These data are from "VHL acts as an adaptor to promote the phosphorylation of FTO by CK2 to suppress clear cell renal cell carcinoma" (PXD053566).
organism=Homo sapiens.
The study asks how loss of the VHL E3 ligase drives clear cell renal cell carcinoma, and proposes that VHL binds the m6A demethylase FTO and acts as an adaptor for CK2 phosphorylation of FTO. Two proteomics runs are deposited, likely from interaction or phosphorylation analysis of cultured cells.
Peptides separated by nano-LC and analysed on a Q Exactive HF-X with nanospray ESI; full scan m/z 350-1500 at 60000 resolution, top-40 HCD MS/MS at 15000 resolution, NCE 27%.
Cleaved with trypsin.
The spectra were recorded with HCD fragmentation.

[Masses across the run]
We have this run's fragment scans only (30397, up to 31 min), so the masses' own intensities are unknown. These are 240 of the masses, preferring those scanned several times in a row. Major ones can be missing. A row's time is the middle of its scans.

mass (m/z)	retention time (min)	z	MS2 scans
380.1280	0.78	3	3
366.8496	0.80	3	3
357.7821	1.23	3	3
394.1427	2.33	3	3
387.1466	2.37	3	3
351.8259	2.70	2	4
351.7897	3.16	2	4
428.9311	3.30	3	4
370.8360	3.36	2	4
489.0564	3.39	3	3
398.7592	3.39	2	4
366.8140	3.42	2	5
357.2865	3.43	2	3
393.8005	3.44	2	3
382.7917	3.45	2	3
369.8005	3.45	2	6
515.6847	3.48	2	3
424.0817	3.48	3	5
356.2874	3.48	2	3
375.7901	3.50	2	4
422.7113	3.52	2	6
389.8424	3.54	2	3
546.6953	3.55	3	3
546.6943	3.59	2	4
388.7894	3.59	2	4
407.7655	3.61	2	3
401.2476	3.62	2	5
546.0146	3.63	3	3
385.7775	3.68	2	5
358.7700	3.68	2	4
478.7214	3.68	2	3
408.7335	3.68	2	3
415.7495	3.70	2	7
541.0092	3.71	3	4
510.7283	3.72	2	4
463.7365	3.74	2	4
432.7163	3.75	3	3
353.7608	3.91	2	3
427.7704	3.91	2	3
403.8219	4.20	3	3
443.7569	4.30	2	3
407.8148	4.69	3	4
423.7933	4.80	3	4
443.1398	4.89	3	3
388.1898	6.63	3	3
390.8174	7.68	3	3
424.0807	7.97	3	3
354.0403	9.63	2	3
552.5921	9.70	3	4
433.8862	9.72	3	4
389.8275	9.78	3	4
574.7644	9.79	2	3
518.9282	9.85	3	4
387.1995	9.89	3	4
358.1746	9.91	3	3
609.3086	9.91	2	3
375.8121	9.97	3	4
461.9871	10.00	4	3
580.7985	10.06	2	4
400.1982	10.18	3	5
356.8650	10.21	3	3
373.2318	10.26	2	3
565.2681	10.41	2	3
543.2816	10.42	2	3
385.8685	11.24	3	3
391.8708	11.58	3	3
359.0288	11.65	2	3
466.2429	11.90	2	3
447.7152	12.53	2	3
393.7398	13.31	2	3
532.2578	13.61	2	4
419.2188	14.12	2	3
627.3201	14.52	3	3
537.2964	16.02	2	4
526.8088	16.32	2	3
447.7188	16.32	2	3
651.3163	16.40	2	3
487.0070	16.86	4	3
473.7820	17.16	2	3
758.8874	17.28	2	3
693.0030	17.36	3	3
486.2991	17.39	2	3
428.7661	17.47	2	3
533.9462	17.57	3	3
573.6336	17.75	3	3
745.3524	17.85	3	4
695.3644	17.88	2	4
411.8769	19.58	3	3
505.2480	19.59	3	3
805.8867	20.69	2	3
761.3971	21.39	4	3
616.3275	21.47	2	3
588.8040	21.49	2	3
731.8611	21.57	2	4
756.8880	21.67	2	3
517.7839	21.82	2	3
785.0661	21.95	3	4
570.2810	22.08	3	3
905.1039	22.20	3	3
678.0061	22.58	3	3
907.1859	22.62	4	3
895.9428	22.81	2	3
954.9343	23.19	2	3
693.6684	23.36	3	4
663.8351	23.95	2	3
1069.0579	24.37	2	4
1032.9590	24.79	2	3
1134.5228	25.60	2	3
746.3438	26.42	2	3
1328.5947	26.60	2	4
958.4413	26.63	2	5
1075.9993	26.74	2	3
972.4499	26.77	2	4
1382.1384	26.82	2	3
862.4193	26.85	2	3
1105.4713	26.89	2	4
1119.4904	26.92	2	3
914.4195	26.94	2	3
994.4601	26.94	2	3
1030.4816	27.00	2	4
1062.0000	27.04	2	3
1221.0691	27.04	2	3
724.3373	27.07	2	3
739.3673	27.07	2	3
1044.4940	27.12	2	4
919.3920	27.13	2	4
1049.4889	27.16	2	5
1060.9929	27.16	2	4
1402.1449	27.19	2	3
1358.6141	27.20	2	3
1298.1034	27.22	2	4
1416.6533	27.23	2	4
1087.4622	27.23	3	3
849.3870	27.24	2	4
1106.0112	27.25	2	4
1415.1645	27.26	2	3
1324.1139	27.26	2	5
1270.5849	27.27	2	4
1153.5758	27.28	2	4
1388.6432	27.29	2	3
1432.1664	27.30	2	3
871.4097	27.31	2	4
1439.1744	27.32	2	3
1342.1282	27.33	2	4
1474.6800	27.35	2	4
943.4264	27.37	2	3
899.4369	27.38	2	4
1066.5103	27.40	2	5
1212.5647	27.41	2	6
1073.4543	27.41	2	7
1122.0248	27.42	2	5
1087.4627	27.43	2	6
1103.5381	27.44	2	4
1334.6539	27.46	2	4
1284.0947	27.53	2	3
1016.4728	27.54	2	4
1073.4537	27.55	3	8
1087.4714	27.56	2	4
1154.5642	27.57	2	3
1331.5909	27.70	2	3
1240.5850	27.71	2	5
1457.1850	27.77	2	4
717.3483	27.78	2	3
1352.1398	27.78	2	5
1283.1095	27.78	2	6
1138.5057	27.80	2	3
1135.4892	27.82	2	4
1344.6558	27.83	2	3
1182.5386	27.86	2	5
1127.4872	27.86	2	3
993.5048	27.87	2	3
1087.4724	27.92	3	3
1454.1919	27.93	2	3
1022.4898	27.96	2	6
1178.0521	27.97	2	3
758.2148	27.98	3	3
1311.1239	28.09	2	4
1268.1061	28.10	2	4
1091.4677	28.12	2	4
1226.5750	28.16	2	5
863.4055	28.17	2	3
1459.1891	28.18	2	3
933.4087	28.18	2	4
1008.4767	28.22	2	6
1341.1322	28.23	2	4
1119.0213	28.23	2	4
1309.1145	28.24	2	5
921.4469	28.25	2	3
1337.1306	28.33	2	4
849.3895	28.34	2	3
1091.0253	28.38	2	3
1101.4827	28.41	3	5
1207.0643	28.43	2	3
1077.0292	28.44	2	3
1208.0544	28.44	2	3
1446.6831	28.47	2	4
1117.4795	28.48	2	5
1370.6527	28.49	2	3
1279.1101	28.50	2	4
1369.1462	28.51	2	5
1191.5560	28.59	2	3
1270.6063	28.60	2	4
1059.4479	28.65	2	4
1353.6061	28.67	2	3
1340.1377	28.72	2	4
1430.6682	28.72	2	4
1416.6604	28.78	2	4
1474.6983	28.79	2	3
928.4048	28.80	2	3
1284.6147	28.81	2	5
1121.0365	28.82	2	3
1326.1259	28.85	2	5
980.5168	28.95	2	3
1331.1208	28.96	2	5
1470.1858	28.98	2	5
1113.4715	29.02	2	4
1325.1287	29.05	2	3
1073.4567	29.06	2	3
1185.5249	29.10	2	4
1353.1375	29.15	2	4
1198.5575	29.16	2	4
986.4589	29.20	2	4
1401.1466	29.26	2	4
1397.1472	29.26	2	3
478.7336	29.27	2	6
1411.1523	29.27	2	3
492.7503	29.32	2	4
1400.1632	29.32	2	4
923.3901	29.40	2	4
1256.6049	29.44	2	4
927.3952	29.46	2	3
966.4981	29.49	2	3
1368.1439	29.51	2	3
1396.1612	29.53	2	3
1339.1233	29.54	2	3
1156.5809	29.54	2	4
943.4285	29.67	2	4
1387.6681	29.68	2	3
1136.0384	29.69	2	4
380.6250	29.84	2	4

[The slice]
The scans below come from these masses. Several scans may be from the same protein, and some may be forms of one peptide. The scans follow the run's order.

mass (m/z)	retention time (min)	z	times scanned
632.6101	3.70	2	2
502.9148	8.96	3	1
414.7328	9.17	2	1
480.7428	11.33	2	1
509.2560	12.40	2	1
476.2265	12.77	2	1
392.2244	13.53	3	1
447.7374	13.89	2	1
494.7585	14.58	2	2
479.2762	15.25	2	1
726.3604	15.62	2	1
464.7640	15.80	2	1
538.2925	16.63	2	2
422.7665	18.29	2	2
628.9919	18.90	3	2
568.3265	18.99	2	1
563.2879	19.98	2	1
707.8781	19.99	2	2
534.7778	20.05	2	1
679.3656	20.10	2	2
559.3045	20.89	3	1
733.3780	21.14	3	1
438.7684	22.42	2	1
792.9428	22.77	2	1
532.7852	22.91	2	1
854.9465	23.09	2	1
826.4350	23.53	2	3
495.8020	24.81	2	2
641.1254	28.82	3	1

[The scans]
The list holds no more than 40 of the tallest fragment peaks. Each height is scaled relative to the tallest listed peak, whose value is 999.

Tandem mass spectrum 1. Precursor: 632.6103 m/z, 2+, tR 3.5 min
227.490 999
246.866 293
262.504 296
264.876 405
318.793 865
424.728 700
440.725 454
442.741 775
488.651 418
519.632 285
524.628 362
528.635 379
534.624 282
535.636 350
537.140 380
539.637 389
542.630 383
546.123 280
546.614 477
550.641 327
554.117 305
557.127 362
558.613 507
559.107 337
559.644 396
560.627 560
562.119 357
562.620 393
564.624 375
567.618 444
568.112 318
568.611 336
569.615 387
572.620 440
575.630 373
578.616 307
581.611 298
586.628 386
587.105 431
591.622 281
Proposed sequence: no reliable match

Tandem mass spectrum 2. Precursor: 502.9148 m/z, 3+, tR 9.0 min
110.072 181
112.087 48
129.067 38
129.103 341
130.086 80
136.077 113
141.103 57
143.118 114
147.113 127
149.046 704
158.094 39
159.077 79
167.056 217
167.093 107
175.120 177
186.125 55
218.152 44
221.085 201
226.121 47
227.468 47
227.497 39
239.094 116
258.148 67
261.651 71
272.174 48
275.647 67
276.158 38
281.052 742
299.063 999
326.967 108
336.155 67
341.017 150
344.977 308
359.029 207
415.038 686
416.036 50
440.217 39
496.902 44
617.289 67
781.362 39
Proposed sequence: unassigned

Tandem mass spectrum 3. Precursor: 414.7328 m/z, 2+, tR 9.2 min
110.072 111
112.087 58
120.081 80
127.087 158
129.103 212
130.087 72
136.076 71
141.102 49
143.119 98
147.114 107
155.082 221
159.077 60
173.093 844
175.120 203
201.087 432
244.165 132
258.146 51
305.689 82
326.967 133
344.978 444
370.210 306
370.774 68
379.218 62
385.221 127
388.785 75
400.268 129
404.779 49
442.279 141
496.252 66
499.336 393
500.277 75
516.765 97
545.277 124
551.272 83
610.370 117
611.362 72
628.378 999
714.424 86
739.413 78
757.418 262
Proposed sequence: EAEPRVK
Estimated confidence: about even
Runners-up: AESVVPAR (less likely)
More than one sequence is compatible with the scan.
Fragment assignments (first sequence): 112.087 (immonium R-NH3) | 129.103 (y1-H2O) | 130.087 (y1-NH3) | 147.114 (y1) | 173.093 (a2) | 201.087 (b2) | 305.689 (y5-H2O++) | 499.336 (y4) | 610.370 (y5-H2O) | 611.362 (y5-NH3) | 628.378 (y5)

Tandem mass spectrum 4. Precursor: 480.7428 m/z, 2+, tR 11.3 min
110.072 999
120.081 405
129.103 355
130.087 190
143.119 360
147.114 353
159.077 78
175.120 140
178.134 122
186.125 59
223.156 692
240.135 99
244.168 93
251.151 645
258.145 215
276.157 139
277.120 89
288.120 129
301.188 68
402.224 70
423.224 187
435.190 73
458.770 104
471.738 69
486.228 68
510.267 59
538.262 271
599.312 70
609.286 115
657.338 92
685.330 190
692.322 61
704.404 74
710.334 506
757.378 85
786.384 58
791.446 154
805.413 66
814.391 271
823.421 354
Proposed sequence: HLTGEFEK
Estimated confidence: almost certain
Protein: GTP-binding nuclear protein Ran (RAN, P62826)
Fragment assignments: 110.072 (immonium H) | 120.081 (immonium F) | 129.103 (y1-H2O) | 130.087 (y1-NH3) | 147.114 (y1) | 159.077 (internal-TG) | 223.156 (a2) | 251.151 (b2) | 258.145 (y2-H2O) | 276.157 (y2) | 277.120 (internal-EF) | 288.120 (internal-TGE) | 423.224 (y3) | 435.190 (internal-TGEF) | 471.738 (prec-H2O++) | 510.267 (a5) | 538.262 (b5) | 609.286 (y5) | 657.338 (a6) | 685.330 (b6) | 692.322 (y6-H2O) | 710.334 (y6) | 805.413 (y7-H2O) | 823.421 (y7)

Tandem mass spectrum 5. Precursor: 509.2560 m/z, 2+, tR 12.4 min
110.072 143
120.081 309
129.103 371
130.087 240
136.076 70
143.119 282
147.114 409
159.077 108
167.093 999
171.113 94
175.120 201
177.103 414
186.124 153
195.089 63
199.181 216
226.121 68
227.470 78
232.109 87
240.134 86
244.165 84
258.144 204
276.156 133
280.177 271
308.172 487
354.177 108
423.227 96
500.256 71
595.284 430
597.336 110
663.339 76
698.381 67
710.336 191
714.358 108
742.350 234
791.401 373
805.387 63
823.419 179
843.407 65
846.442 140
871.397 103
Against scan 4, the neutral mass is about 57.03 Da heavier. Shared peaks include scan 4's y1, y2, y3, y6 and y7. Shifted by that mass: scan 4's b2 to 308.172, b5 to 595.284, b6 to 742.350.
Proposed sequence: H(+57.02)LTGEFEK
Estimated confidence: more likely than not
Runners-up: (+57.02)-HLTGEFEK (less likely)
Localization is not certain.
Protein: GTP-binding nuclear protein Ran (RAN, P62826)
Fragment assignments (first sequence): 110.072 (immonium H) | 120.081 (immonium F) | 129.103 (y1-H2O) | 130.087 (y1-NH3) | 147.114 (y1) | 159.077 (internal-TG) | 167.093 (a1) | 258.144 (y2-H2O) | 276.156 (y2) | 280.177 (a2) | 308.172 (b2) | 423.227 (y3) | 595.284 (b5) | 710.336 (y6) | 714.358 (a6) | 742.350 (b6) | 823.419 (y7) | 843.407 (a7) | 871.397 (b7)

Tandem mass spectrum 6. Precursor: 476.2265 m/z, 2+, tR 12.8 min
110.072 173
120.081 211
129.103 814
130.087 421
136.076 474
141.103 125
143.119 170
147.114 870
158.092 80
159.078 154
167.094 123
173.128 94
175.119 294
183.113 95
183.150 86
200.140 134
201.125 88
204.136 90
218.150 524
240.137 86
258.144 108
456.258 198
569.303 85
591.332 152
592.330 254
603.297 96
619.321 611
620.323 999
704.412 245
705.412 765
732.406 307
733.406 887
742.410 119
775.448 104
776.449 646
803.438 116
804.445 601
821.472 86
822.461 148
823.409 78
Proposed sequence: AGD(+57.02)EFVEK
Estimated confidence: less likely
Runners-up: (+57.02)-AGDEFVEK (less likely); AGDE(+57.02)FVEK (less likely)
Localization is not certain.
Protein: Hydroxyacyl-coenzyme A dehydrogenase, mitochondrial (HADH, Q16836), if the peptide is right
Fragment assignments (first sequence): 120.081 (immonium F) | 129.103 (y1-H2O) | 130.087 (y1-NH3) | 147.114 (y1) | 258.144 (y2-H2O)

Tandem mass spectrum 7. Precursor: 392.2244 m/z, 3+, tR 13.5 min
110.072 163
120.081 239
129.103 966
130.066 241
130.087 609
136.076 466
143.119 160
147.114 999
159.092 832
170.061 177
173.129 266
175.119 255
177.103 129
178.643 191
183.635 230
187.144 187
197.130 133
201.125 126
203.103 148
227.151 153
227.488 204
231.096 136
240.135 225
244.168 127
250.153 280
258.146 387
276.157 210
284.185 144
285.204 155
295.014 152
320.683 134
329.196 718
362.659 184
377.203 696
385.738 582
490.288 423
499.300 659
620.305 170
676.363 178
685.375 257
Proposed sequence: RKVDWLTEK
Estimated confidence: almost certain
Protein: Eukaryotic initiation factor 4A-I (EIF4A1, P60842) (or a close relative)
Fragment assignments: 129.103 (y1-H2O) | 130.066 (y2-NH3++) | 130.087 (y1-NH3) | 147.114 (y1) | 159.092 (immonium W) | 183.635 (b3-H2O++) | 203.103 (internal-TE-CO) | 231.096 (internal-TE) | 250.153 (b4++) | 258.146 (y2-H2O) | 276.157 (y2) | 285.204 (b2) | 377.203 (y3) | 490.288 (y4) | 499.300 (b4) | 676.363 (y5) | 685.375 (b5)

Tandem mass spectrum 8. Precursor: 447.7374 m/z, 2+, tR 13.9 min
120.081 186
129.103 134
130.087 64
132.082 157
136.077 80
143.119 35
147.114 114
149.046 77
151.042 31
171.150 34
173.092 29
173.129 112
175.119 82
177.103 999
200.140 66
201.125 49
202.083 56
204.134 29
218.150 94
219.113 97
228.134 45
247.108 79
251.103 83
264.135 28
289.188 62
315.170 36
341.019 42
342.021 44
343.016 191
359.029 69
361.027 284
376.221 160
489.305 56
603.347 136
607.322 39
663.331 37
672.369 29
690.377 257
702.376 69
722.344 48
Proposed sequence: (+57.02)-FSNISAAK
Estimated confidence: highly likely
Protein: T-complex protein 1 subunit delta (CCT4, P50991) (or a close relative)
Fragment assignments: 120.081 (immonium F) | 129.103 (y1-H2O) | 130.087 (y1-NH3) | 147.114 (y1) | 177.103 (a1) | 200.140 (y2-H2O) | 201.125 (y2-NH3) | 202.083 (internal-SN) | 218.150 (y2) | 228.134 (internal-NI) | 264.135 (a2) | 289.188 (y3) | 376.221 (y4) | 489.305 (y5) | 603.347 (y6) | 672.369 (y7-H2O) | 690.377 (y7)

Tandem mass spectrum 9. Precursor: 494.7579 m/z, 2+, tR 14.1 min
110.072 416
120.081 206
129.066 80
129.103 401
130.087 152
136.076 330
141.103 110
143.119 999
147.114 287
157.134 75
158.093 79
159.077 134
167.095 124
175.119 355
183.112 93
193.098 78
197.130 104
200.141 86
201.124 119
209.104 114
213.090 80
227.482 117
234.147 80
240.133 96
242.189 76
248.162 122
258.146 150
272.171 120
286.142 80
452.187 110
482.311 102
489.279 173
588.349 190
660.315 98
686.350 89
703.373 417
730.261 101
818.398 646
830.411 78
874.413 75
Proposed sequence: (+57.02)-IDDVVNTR
Estimated confidence: more likely than not
Protein: T-complex protein 1 subunit delta (CCT4, P50991), if the peptide is right
Fragment assignments: 143.119 (a1) | 158.093 (y1-NH3) | 175.119 (y1) | 258.146 (a2) | 286.142 (b2) | 489.279 (y4) | 588.349 (y5) | 686.350 (y6-NH3) | 703.373 (y6) | 818.398 (y7)

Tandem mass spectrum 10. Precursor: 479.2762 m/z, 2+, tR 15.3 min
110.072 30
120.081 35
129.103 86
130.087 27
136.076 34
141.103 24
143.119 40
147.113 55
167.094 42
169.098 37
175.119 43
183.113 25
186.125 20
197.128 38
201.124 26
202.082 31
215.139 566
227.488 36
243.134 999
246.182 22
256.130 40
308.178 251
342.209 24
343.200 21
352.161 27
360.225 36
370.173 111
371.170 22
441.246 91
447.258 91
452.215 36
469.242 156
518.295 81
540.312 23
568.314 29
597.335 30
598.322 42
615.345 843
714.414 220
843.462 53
Proposed sequence: LEVPASNVK as its M+1 isotope
Estimated confidence: highly likely
Fragment assignments: 129.103 (y1-H2O) | 130.087 (y1-NH3) | 141.103 (internal-PA-CO) | 147.113 (y1) | 169.098 (internal-PA) | 197.128 (internal-VP) | 202.082 (internal-SN) | 215.139 (a2) | 243.134 (b2) | 246.182 (y2) | 256.130 (internal-PAS) | 308.178 (y6++) | 343.200 (y3-NH3) | 360.225 (y3) | 370.173 (internal-PASN) | 447.258 (y4) | 469.242 (internal-PASNV) | 518.295 (y5) | 598.322 (y6-NH3) | 615.345 (y6) | 714.414 (y7) | 843.462 (y8)

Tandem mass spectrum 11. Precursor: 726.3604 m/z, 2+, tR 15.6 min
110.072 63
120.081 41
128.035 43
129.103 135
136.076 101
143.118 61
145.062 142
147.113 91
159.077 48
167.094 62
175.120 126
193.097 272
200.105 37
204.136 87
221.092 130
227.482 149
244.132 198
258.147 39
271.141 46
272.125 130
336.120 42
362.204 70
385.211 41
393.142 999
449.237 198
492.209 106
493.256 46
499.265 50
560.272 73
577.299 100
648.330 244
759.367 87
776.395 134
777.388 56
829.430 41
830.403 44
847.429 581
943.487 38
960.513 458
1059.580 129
Proposed sequence: GYD(+57.02)VIAQAQSGTGK
Estimated confidence: highly likely
Runners-up: (+57.02)-GYDVIAQAQSGTGK (less likely)
Localization is not certain.
Protein: Eukaryotic initiation factor 4A-I (EIF4A1, P60842) (or a close relative)
Fragment assignments (first sequence): 129.103 (y1-H2O) | 136.076 (immonium Y) | 145.062 (internal-SG) | 147.113 (y1) | 159.077 (internal-GT) | 193.097 (a2) | 200.105 (internal-AQ) | 204.136 (y2) | 221.092 (b2) | 244.132 (internal-D(+57.02)V-CO) | 271.141 (internal-AQA) | 272.125 (internal-D(+57.02)V) | 336.120 (internal-YD(+57.02)) | 362.204 (y4) | 385.211 (internal-D(+57.02)VI) | 393.142 (b3) | 449.237 (y5) | 492.209 (b4) | 560.272 (y6-NH3) | 577.299 (y6) | 648.330 (y7) | 759.367 (y8-NH3) | 776.395 (y8) | 830.403 (y9-NH3) | 847.429 (y9) | 943.487 (y10-NH3) | 960.513 (y10) | 1059.580 (y11)

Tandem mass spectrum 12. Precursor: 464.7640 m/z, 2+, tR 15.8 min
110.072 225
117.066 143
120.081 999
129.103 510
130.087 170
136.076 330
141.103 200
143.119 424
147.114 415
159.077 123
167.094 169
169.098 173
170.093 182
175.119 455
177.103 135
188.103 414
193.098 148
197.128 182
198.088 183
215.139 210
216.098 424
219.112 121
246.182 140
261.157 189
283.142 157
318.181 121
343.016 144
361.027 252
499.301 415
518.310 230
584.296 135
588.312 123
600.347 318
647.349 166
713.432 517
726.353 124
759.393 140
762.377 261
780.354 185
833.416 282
Proposed sequence: (+57.02)-SAITPGGLR
Estimated confidence: more likely than not
Protein: Serine hydroxymethyltransferase, mitochondrial (SHMT2, P34897), if the peptide is right
Fragment assignments: 117.066 (a1) | 175.119 (y1) | 188.103 (a2) | 198.088 (b2-H2O) | 216.098 (b2) | 499.301 (y5) | 600.347 (y6) | 713.432 (y7)

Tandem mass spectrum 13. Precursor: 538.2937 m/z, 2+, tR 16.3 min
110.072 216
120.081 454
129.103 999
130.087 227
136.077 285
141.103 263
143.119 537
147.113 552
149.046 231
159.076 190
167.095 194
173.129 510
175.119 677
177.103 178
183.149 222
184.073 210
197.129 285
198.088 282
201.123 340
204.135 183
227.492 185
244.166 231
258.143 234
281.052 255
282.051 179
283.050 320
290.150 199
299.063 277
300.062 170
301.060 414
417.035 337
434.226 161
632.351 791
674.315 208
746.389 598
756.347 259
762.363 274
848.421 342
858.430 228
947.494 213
Proposed sequence: KVDWLTE(+57.02)K
Estimated confidence: less likely
Runners-up: KVD(+57.02)WLTEK (less likely)
Localization is not certain.
Protein: Eukaryotic initiation factor 4A-I (EIF4A1, P60842) (or a close relative), if the peptide is right
Fragment assignments (first sequence): 129.103 (y1-H2O) | 130.087 (y1-NH3) | 147.113 (y1) | 434.226 (y3) | 848.421 (y6) | 947.494 (y7)

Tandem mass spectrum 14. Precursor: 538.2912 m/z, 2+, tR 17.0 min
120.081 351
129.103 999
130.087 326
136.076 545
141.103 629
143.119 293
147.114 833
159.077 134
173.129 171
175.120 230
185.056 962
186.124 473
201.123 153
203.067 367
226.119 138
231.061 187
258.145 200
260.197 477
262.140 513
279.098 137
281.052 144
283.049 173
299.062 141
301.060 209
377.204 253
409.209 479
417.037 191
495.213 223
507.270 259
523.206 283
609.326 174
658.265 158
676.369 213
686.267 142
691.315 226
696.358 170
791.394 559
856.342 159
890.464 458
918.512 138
Compared with scan 7, this peptide measures about 99.08 Da lighter. Shared peaks include scan 7's y1, y3 and y5. Shifted by that mass: scan 7's b2 to 186.124 (b1 here).
Proposed sequence: (+57.02)-KVDWLTEK
Estimated confidence: more likely than not
Runners-up: K(+57.02)VDWLTEK (less likely)
Localization is not certain.
Protein: Eukaryotic initiation factor 4A-I (EIF4A1, P60842) (or a close relative)
Fragment assignments (first sequence): 129.103 (y1-H2O) | 130.087 (y1-NH3) | 147.114 (y1) | 186.124 (b1) | 258.145 (y2-H2O) | 377.204 (y3) | 676.369 (y5) | 791.394 (y6) | 890.464 (y7)

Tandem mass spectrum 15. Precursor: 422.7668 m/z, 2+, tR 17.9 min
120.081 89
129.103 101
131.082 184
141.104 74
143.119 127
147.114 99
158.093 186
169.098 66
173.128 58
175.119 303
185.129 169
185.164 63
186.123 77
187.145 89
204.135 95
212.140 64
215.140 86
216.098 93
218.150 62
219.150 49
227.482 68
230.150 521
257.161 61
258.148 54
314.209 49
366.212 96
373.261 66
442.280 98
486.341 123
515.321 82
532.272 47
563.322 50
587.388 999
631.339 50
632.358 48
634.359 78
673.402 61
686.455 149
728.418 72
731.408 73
Proposed sequence: (+57.02)-TVTIVVR
Estimated confidence: highly likely
Protein: T-complex protein 1 subunit delta (CCT4, P50991)
Fragment assignments: 131.082 (a1) | 158.093 (y1-NH3) | 175.119 (y1) | 187.145 (internal-TI-CO) | 215.140 (internal-TI) | 230.150 (a2) | 257.161 (y2-NH3) | 258.148 (b2) | 314.209 (internal-VTI) | 373.261 (y3) | 486.341 (y4) | 587.388 (y5) | 686.455 (y6)

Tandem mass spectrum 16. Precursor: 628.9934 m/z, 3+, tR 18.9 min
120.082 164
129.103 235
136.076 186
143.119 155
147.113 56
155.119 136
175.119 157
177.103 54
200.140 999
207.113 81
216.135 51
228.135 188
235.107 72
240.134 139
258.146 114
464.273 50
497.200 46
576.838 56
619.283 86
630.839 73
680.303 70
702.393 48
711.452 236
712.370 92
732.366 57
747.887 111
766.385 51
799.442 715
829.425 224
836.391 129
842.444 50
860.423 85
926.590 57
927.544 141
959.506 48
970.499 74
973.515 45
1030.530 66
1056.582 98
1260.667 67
Proposed sequence: (+57.02)-GIYAYGFEKPSAIQQR
Estimated confidence: more likely than not
Protein: Eukaryotic initiation factor 4A-I (EIF4A1, P60842) (or a close relative), if the peptide is right
Fragment assignments: 120.082 (immonium F) | 136.076 (immonium Y) | 175.119 (y1) | 200.140 (a2) | 207.113 (internal-YA-CO) | 228.135 (b2) | 235.107 (internal-YA) | 240.134 (internal-EK-H2O) | 258.146 (internal-EK) | 464.273 (y8++) | 630.839 (y11++) | 702.393 (y6) | 712.370 (y12++) | 747.887 (y13++) | 799.442 (y7) | 829.425 (y14++) | 927.544 (y8) | 1056.582 (y9) | 1260.667 (y11)

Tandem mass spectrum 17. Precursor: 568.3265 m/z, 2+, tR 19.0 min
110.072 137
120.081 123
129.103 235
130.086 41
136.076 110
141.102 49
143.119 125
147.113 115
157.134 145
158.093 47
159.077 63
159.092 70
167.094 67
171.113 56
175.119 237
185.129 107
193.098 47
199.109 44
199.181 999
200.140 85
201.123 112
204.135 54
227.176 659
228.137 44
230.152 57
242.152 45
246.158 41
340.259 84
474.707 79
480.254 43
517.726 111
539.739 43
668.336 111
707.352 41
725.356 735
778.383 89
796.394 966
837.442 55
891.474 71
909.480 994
Proposed sequence: LIIAGTSAYAR
Estimated confidence: almost certain
Protein: Serine hydroxymethyltransferase, mitochondrial (SHMT2, P34897)
Fragment assignments: 136.076 (immonium Y) | 157.134 (internal-IA-CO) | 158.093 (y1-NH3) | 159.077 (internal-GT) | 175.119 (y1) | 185.129 (internal-IA) | 199.181 (a2) | 227.176 (b2) | 242.152 (internal-IAG) | 246.158 (y2) | 340.259 (b3) | 480.254 (y4) | 668.336 (y6) | 707.352 (y7-H2O) | 725.356 (y7) | 778.383 (y8-H2O) | 796.394 (y8) | 891.474 (y9-H2O) | 909.480 (y9)

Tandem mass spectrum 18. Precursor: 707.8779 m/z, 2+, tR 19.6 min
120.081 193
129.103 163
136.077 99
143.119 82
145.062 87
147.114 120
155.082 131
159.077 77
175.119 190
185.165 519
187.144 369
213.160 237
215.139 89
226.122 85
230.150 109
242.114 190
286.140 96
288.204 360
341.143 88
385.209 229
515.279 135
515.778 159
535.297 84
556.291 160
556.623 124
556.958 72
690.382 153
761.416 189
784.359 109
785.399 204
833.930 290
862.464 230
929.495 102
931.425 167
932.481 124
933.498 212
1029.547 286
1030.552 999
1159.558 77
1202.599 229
Proposed sequence: VID(+57.02)PATATSVDLR
Estimated confidence: highly likely
Protein: T-complex protein 1 subunit delta (CCT4, P50991)
Fragment assignments: 175.119 (y1) | 185.165 (a2) | 213.160 (b2) | 286.140 (internal-ID(+57.02)) | 288.204 (y2) | 341.143 (internal-D(+57.02)PA) | 385.209 (b3) | 515.778 (y10++) | 690.382 (y6) | 761.416 (y7) | 862.464 (y8) | 933.498 (y9) | 1030.552 (y10) | 1202.599 (y11)

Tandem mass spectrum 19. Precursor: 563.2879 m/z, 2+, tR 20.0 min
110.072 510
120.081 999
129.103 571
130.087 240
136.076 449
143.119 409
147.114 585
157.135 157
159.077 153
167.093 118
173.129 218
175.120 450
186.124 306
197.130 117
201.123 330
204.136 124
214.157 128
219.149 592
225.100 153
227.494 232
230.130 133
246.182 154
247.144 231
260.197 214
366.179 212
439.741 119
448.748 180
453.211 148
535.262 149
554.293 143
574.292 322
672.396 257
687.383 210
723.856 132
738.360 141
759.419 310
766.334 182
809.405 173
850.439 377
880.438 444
Proposed sequence: QFYINVE(+57.02)R
Estimated confidence: more likely than not
Protein: Eukaryotic initiation factor 4A-I (EIF4A1, P60842) (or a close relative), if the peptide is right
Fragment assignments: 120.081 (immonium F) | 136.076 (immonium Y) | 175.120 (y1) | 535.262 (b4-NH3) | 554.293 (prec-H2O++) | 574.292 (y4) | 687.383 (y5) | 850.439 (y6)

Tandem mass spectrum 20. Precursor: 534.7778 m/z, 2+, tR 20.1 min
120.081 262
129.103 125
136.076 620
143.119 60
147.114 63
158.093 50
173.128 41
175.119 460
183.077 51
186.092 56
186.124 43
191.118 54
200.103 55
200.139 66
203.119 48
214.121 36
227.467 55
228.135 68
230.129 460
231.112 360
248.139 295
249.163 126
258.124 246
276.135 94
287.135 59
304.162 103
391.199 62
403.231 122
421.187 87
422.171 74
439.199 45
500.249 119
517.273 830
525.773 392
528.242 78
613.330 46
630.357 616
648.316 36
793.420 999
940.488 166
Proposed sequence: QFYINVER
Estimated confidence: almost certain
Protein: Eukaryotic initiation factor 4A-I (EIF4A1, P60842) (or a close relative)
Fragment assignments: 120.081 (immonium F) | 136.076 (immonium Y) | 158.093 (y1-NH3) | 175.119 (y1) | 186.124 (internal-NV-CO) | 200.139 (internal-IN-CO) | 214.121 (internal-NV) | 228.135 (internal-IN) | 248.139 (a2) | 258.124 (b2-H2O) | 276.135 (b2) | 287.135 (y2-NH3) | 304.162 (y2) | 391.199 (internal-YIN) | 403.231 (y3) | 421.187 (b3-H2O) | 422.171 (b3-NH3) | 439.199 (b3) | 500.249 (y4-NH3) | 517.273 (y4) | 525.773 (prec-H2O++) | 613.330 (y5-NH3) | 630.357 (y5) | 648.316 (b5-H2O) | 793.420 (y6) | 940.488 (y7)

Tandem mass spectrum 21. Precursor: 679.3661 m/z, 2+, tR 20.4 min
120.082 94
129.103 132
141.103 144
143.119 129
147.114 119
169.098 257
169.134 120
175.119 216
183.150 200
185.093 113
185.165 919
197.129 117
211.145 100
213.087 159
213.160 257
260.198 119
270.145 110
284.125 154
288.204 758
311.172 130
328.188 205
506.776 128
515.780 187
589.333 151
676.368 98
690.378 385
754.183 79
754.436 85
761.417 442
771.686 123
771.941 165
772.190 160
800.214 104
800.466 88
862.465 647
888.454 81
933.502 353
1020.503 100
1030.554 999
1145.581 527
Relative to scan 18, the neutral mass is about 57.02 Da lighter. The peaks in common include that scan's y1, y2, y6, y7, y8, y9, y10 and y10++. Moved by the same mass: scan 18's b3 to 328.188, y11 to 1145.581.
Proposed sequence: VIDPATATSVDLR
Estimated confidence: almost certain
Protein: T-complex protein 1 subunit delta (CCT4, P50991)
Fragment assignments: 141.103 (internal-PA-CO) | 169.098 (internal-PA) | 175.119 (y1) | 185.093 (internal-DP-CO) | 185.165 (a2) | 213.087 (internal-DP) | 213.160 (b2) | 270.145 (internal-PAT) | 284.125 (internal-DPA) | 288.204 (y2) | 328.188 (b3) | 506.776 (y10-H2O++) | 515.780 (y10++) | 589.333 (y5) | 690.378 (y6) | 761.417 (y7) | 862.465 (y8) | 933.502 (y9) | 1030.554 (y10) | 1145.581 (y11)

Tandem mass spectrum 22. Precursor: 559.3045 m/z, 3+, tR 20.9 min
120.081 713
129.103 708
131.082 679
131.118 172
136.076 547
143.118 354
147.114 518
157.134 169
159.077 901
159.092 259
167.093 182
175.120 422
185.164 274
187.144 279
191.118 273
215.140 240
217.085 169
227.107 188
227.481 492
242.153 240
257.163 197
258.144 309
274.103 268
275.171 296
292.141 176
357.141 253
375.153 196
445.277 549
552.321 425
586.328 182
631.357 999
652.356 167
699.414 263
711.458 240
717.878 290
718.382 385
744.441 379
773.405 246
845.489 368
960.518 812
Proposed sequence: LQMEAPH(+57.02)IIVGTPGR
Estimated confidence: less likely
Protein: Eukaryotic initiation factor 4A-I (EIF4A1, P60842), if the peptide is right
Fragment assignments: 175.120 (y1) | 242.153 (b2) | 552.321 (y10++) | 586.328 (y6) | 652.356 (y12++) | 699.414 (y7) | 717.878 (y13++) | 718.382 (y13++ isotope) | 773.405 (y14-NH3++)

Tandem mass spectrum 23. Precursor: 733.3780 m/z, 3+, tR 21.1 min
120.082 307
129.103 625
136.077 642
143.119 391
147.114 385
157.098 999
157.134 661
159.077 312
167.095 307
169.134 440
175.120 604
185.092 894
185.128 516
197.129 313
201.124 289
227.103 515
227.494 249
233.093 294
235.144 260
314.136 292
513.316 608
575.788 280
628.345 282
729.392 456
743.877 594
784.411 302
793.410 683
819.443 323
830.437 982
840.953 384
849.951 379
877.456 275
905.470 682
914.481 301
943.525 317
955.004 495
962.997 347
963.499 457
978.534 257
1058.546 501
Proposed sequence: no peptide assigned

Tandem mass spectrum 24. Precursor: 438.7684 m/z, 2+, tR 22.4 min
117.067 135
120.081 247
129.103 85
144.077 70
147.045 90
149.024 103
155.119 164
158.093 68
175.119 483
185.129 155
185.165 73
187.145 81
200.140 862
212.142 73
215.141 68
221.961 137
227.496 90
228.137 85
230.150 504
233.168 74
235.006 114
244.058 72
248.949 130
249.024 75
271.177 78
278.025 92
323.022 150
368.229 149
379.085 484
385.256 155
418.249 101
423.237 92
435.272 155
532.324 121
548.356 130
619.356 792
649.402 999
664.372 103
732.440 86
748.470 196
Proposed sequence: (+57.02)-AVTIFIR
Estimated confidence: highly likely
Protein: T-complex protein 1 subunit epsilon (CCT5, P48643) (or a close relative)
Fragment assignments: 120.081 (immonium F) | 158.093 (y1-NH3) | 175.119 (y1) | 187.145 (internal-TI-CO) | 200.140 (a2) | 215.141 (internal-TI) | 228.137 (b2) | 271.177 (y2-NH3) | 418.249 (y3-NH3) | 435.272 (y3) | 548.356 (y4) | 649.402 (y5) | 748.470 (y6)

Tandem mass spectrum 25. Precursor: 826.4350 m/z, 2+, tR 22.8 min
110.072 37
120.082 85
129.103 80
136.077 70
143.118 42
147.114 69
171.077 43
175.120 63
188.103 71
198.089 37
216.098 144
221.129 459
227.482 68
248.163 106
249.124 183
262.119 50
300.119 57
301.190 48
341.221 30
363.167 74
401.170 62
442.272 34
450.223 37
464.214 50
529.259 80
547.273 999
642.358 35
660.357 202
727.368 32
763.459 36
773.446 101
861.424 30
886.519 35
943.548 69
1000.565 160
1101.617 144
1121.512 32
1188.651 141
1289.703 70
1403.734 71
Proposed sequence: TFNTSTGGLLLPSDTK
Estimated confidence: almost certain
Protein: X-ray repair cross-complementing protein 6 (XRCC6, P12956)
Fragment assignments: 120.082 (immonium F) | 129.103 (y1-H2O) | 147.114 (y1) | 188.103 (internal-NT-CO) | 198.089 (internal-NT-H2O) | 216.098 (internal-NT) | 221.129 (a2) | 248.163 (y2) | 249.124 (b2) | 262.119 (internal-FN) | 300.119 (internal-PSD) | 341.221 (internal-GGLL) | 363.167 (b3) | 401.170 (internal-PSDT) | 450.223 (y4) | 464.214 (b4) | 529.259 (y5-H2O) | 547.273 (y5) | 642.358 (y6-H2O) | 660.357 (y6) | 773.446 (y7) | 861.424 (b9-H2O) | 886.519 (y8) | 943.548 (y9) | 1000.565 (y10) | 1101.617 (y11) | 1188.651 (y12) | 1289.703 (y13) | 1403.734 (y14)

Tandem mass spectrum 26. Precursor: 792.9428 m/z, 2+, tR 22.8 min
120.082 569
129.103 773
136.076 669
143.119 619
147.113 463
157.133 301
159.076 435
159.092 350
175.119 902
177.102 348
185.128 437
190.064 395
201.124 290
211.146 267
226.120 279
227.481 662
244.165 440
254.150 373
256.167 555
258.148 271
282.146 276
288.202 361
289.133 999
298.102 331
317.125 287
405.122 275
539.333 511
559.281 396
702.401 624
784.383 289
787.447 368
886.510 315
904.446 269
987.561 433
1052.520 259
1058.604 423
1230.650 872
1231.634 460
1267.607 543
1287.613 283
Proposed sequence: LAAVD(+57.02)ATVNQVLASR
Estimated confidence: highly likely
Protein: Protein disulfide-isomerase A6 (PDIA6, Q15084)
Fragment assignments: 157.133 (a2) | 175.119 (y1) | 185.128 (b2) | 256.167 (b3) | 787.447 (y7) | 886.510 (y8) | 987.561 (y9) | 1058.604 (y10) | 1230.650 (y11)

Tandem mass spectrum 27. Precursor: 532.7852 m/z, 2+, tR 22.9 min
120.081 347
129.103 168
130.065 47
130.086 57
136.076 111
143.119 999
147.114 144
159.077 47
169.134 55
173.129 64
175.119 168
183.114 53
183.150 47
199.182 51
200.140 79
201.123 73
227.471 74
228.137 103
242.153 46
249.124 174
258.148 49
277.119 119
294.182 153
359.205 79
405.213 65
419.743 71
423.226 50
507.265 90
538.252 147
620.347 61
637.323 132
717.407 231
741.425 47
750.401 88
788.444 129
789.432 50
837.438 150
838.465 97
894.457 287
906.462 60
Proposed sequence: (+57.02)-LGSLVDEFK
Estimated confidence: highly likely
Protein: X-ray repair cross-complementing protein 6 (XRCC6, P12956)
Fragment assignments: 120.081 (immonium F) | 129.103 (y1-H2O) | 130.086 (y1-NH3) | 143.119 (a1) | 147.114 (y1) | 173.129 (internal-SL-CO) | 183.114 (internal-SL-H2O) | 200.140 (a2) | 201.123 (internal-SL) | 228.137 (b2) | 249.124 (internal-EF-CO) | 258.148 (internal-GSL) | 277.119 (internal-EF) | 294.182 (y2) | 405.213 (y3-H2O) | 423.226 (y3) | 538.252 (y4) | 637.323 (y5) | 750.401 (y6) | 837.438 (y7) | 894.457 (y8)

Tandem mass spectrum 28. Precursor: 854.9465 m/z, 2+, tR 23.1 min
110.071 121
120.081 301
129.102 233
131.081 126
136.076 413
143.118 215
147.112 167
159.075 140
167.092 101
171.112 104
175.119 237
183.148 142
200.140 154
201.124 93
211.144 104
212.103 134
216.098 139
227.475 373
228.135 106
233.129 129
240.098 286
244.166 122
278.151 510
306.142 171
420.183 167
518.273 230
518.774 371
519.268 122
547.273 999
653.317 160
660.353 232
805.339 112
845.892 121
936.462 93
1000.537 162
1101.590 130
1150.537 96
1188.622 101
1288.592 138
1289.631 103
Proposed sequence: (+57.02)-TFNTSTGGLLLPSDTK
Estimated confidence: about even
Protein: X-ray repair cross-complementing protein 6 (XRCC6, P12956), if the peptide is right
Fragment assignments: 120.081 (immonium F) | 129.102 (y1-H2O) | 131.081 (a1) | 147.112 (y1) | 159.075 (b1) | 216.098 (internal-TGG) | 228.135 (internal-GGL) | 278.151 (a2) | 306.142 (b2) | 420.183 (b3) | 547.273 (y5) | 660.353 (y6) | 805.339 (b8-H2O)

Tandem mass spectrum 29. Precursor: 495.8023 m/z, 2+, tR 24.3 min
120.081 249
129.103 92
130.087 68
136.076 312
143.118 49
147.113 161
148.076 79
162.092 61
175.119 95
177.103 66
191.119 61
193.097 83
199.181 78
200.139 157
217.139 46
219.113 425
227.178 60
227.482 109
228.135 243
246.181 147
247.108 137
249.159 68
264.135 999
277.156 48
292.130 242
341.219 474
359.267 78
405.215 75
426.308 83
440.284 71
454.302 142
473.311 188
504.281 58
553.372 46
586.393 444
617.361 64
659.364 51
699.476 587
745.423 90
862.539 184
Proposed sequence: (+57.02)-AYILNLVK
Estimated confidence: highly likely
Protein: T-complex protein 1 subunit delta (CCT4, P50991)
Fragment assignments: 129.103 (y1-H2O) | 130.087 (y1-NH3) | 136.076 (immonium Y) | 147.113 (y1) | 199.181 (internal-IL-CO) | 200.139 (internal-LN-CO) | 227.178 (internal-IL) | 228.135 (internal-LN) | 246.181 (y2) | 249.159 (internal-YI-CO) | 264.135 (a2) | 277.156 (internal-YI) | 292.130 (b2) | 341.219 (internal-ILN) | 359.267 (y3) | 405.215 (b3) | 440.284 (internal-LNLV) | 454.302 (internal-ILNL) | 473.311 (y4) | 504.281 (internal-YILN) | 586.393 (y5) | 699.476 (y6) | 745.423 (b6) | 862.539 (y7)

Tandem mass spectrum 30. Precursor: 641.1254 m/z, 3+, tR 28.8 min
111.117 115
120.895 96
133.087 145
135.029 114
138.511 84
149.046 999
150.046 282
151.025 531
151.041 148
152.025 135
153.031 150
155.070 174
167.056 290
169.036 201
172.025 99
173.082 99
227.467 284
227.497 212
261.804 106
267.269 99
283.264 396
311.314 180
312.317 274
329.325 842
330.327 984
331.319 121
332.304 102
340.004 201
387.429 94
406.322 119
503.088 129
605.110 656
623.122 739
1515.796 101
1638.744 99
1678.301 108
Proposed sequence: unassigned

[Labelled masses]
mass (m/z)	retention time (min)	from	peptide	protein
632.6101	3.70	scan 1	unknown	-
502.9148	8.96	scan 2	unknown	-
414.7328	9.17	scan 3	EAEPRVK (only a guess)	-
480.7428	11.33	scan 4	HLTGEFEK	RAN
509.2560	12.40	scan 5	H(+57.02)LTGEFEK (site uncertain)	RAN
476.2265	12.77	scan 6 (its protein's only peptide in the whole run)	AGD(+57.02)EFVEK (only a guess)	HADH, if the peptide is right (rests on one peptide)
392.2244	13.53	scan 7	RKVDWLTEK	EIF4A1 (or a close relative)
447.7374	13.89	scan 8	(+57.02)-FSNISAAK	CCT4 (or a close relative)
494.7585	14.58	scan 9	(+57.02)-IDDVVNTR (uncertain)	CCT4, if the peptide is right
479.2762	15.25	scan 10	LEVPASNVK as its M+1 isotope	-
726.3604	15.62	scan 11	GYD(+57.02)VIAQAQSGTGK (site uncertain)	EIF4A1 (or a close relative)
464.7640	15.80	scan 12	(+57.02)-SAITPGGLR (uncertain)	SHMT2, if the peptide is right
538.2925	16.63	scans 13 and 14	(+57.02)-KVDWLTEK (site uncertain)	EIF4A1 (or a close relative)
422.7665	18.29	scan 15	(+57.02)-TVTIVVR	CCT4
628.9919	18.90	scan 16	(+57.02)-GIYAYGFEKPSAIQQR (uncertain)	EIF4A1 (or a close relative), if the peptide is right
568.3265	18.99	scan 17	LIIAGTSAYAR	SHMT2
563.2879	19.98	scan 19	QFYINVE(+57.02)R (uncertain)	EIF4A1 (or a close relative), if the peptide is right
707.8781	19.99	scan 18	VID(+57.02)PATATSVDLR	CCT4
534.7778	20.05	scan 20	QFYINVER	EIF4A1 (or a close relative)
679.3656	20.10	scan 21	VIDPATATSVDLR	CCT4
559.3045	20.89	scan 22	LQMEAPH(+57.02)IIVGTPGR (only a guess)	EIF4A1, if the peptide is right
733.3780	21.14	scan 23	unknown	-
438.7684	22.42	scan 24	(+57.02)-AVTIFIR	CCT5 (or a close relative)
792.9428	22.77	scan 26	LAAVD(+57.02)ATVNQVLASR	PDIA6
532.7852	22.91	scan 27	(+57.02)-LGSLVDEFK	XRCC6
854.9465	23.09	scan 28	(+57.02)-TFNTSTGGLLLPSDTK (only a guess)	XRCC6, if the peptide is right
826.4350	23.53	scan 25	TFNTSTGGLLLPSDTK	XRCC6
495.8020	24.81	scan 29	(+57.02)-AYILNLVK	CCT4
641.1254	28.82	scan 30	unknown	-

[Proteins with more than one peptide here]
- Scans 7, 11, 14 and 20: 4 peptides of Eukaryotic initiation factor 4A-I (EIF4A1, P60842). These scans cover residues 69-82, 248-255 and 283-291 of its 406 residues. Each could also come from a close relative. Scans 13, 16, 19 and 22 may belong here too.
- Scans 8, 15, 18, 21 and 29: 4 peptides of T-complex protein 1 subunit delta (CCT4, P50991). These scans cover residues 35-42, 194-206, 281-288 and 385-391 of its 539 residues. 1 of the peptides could also come from a close relative. Scan 9 may belong here too.
- Scans 25 and 27: 2 peptides of X-ray repair cross-complementing protein 6 (XRCC6, P12956). These scans cover residues 302-317 and 518-526 of its 609 residues. Scan 28 may belong here too.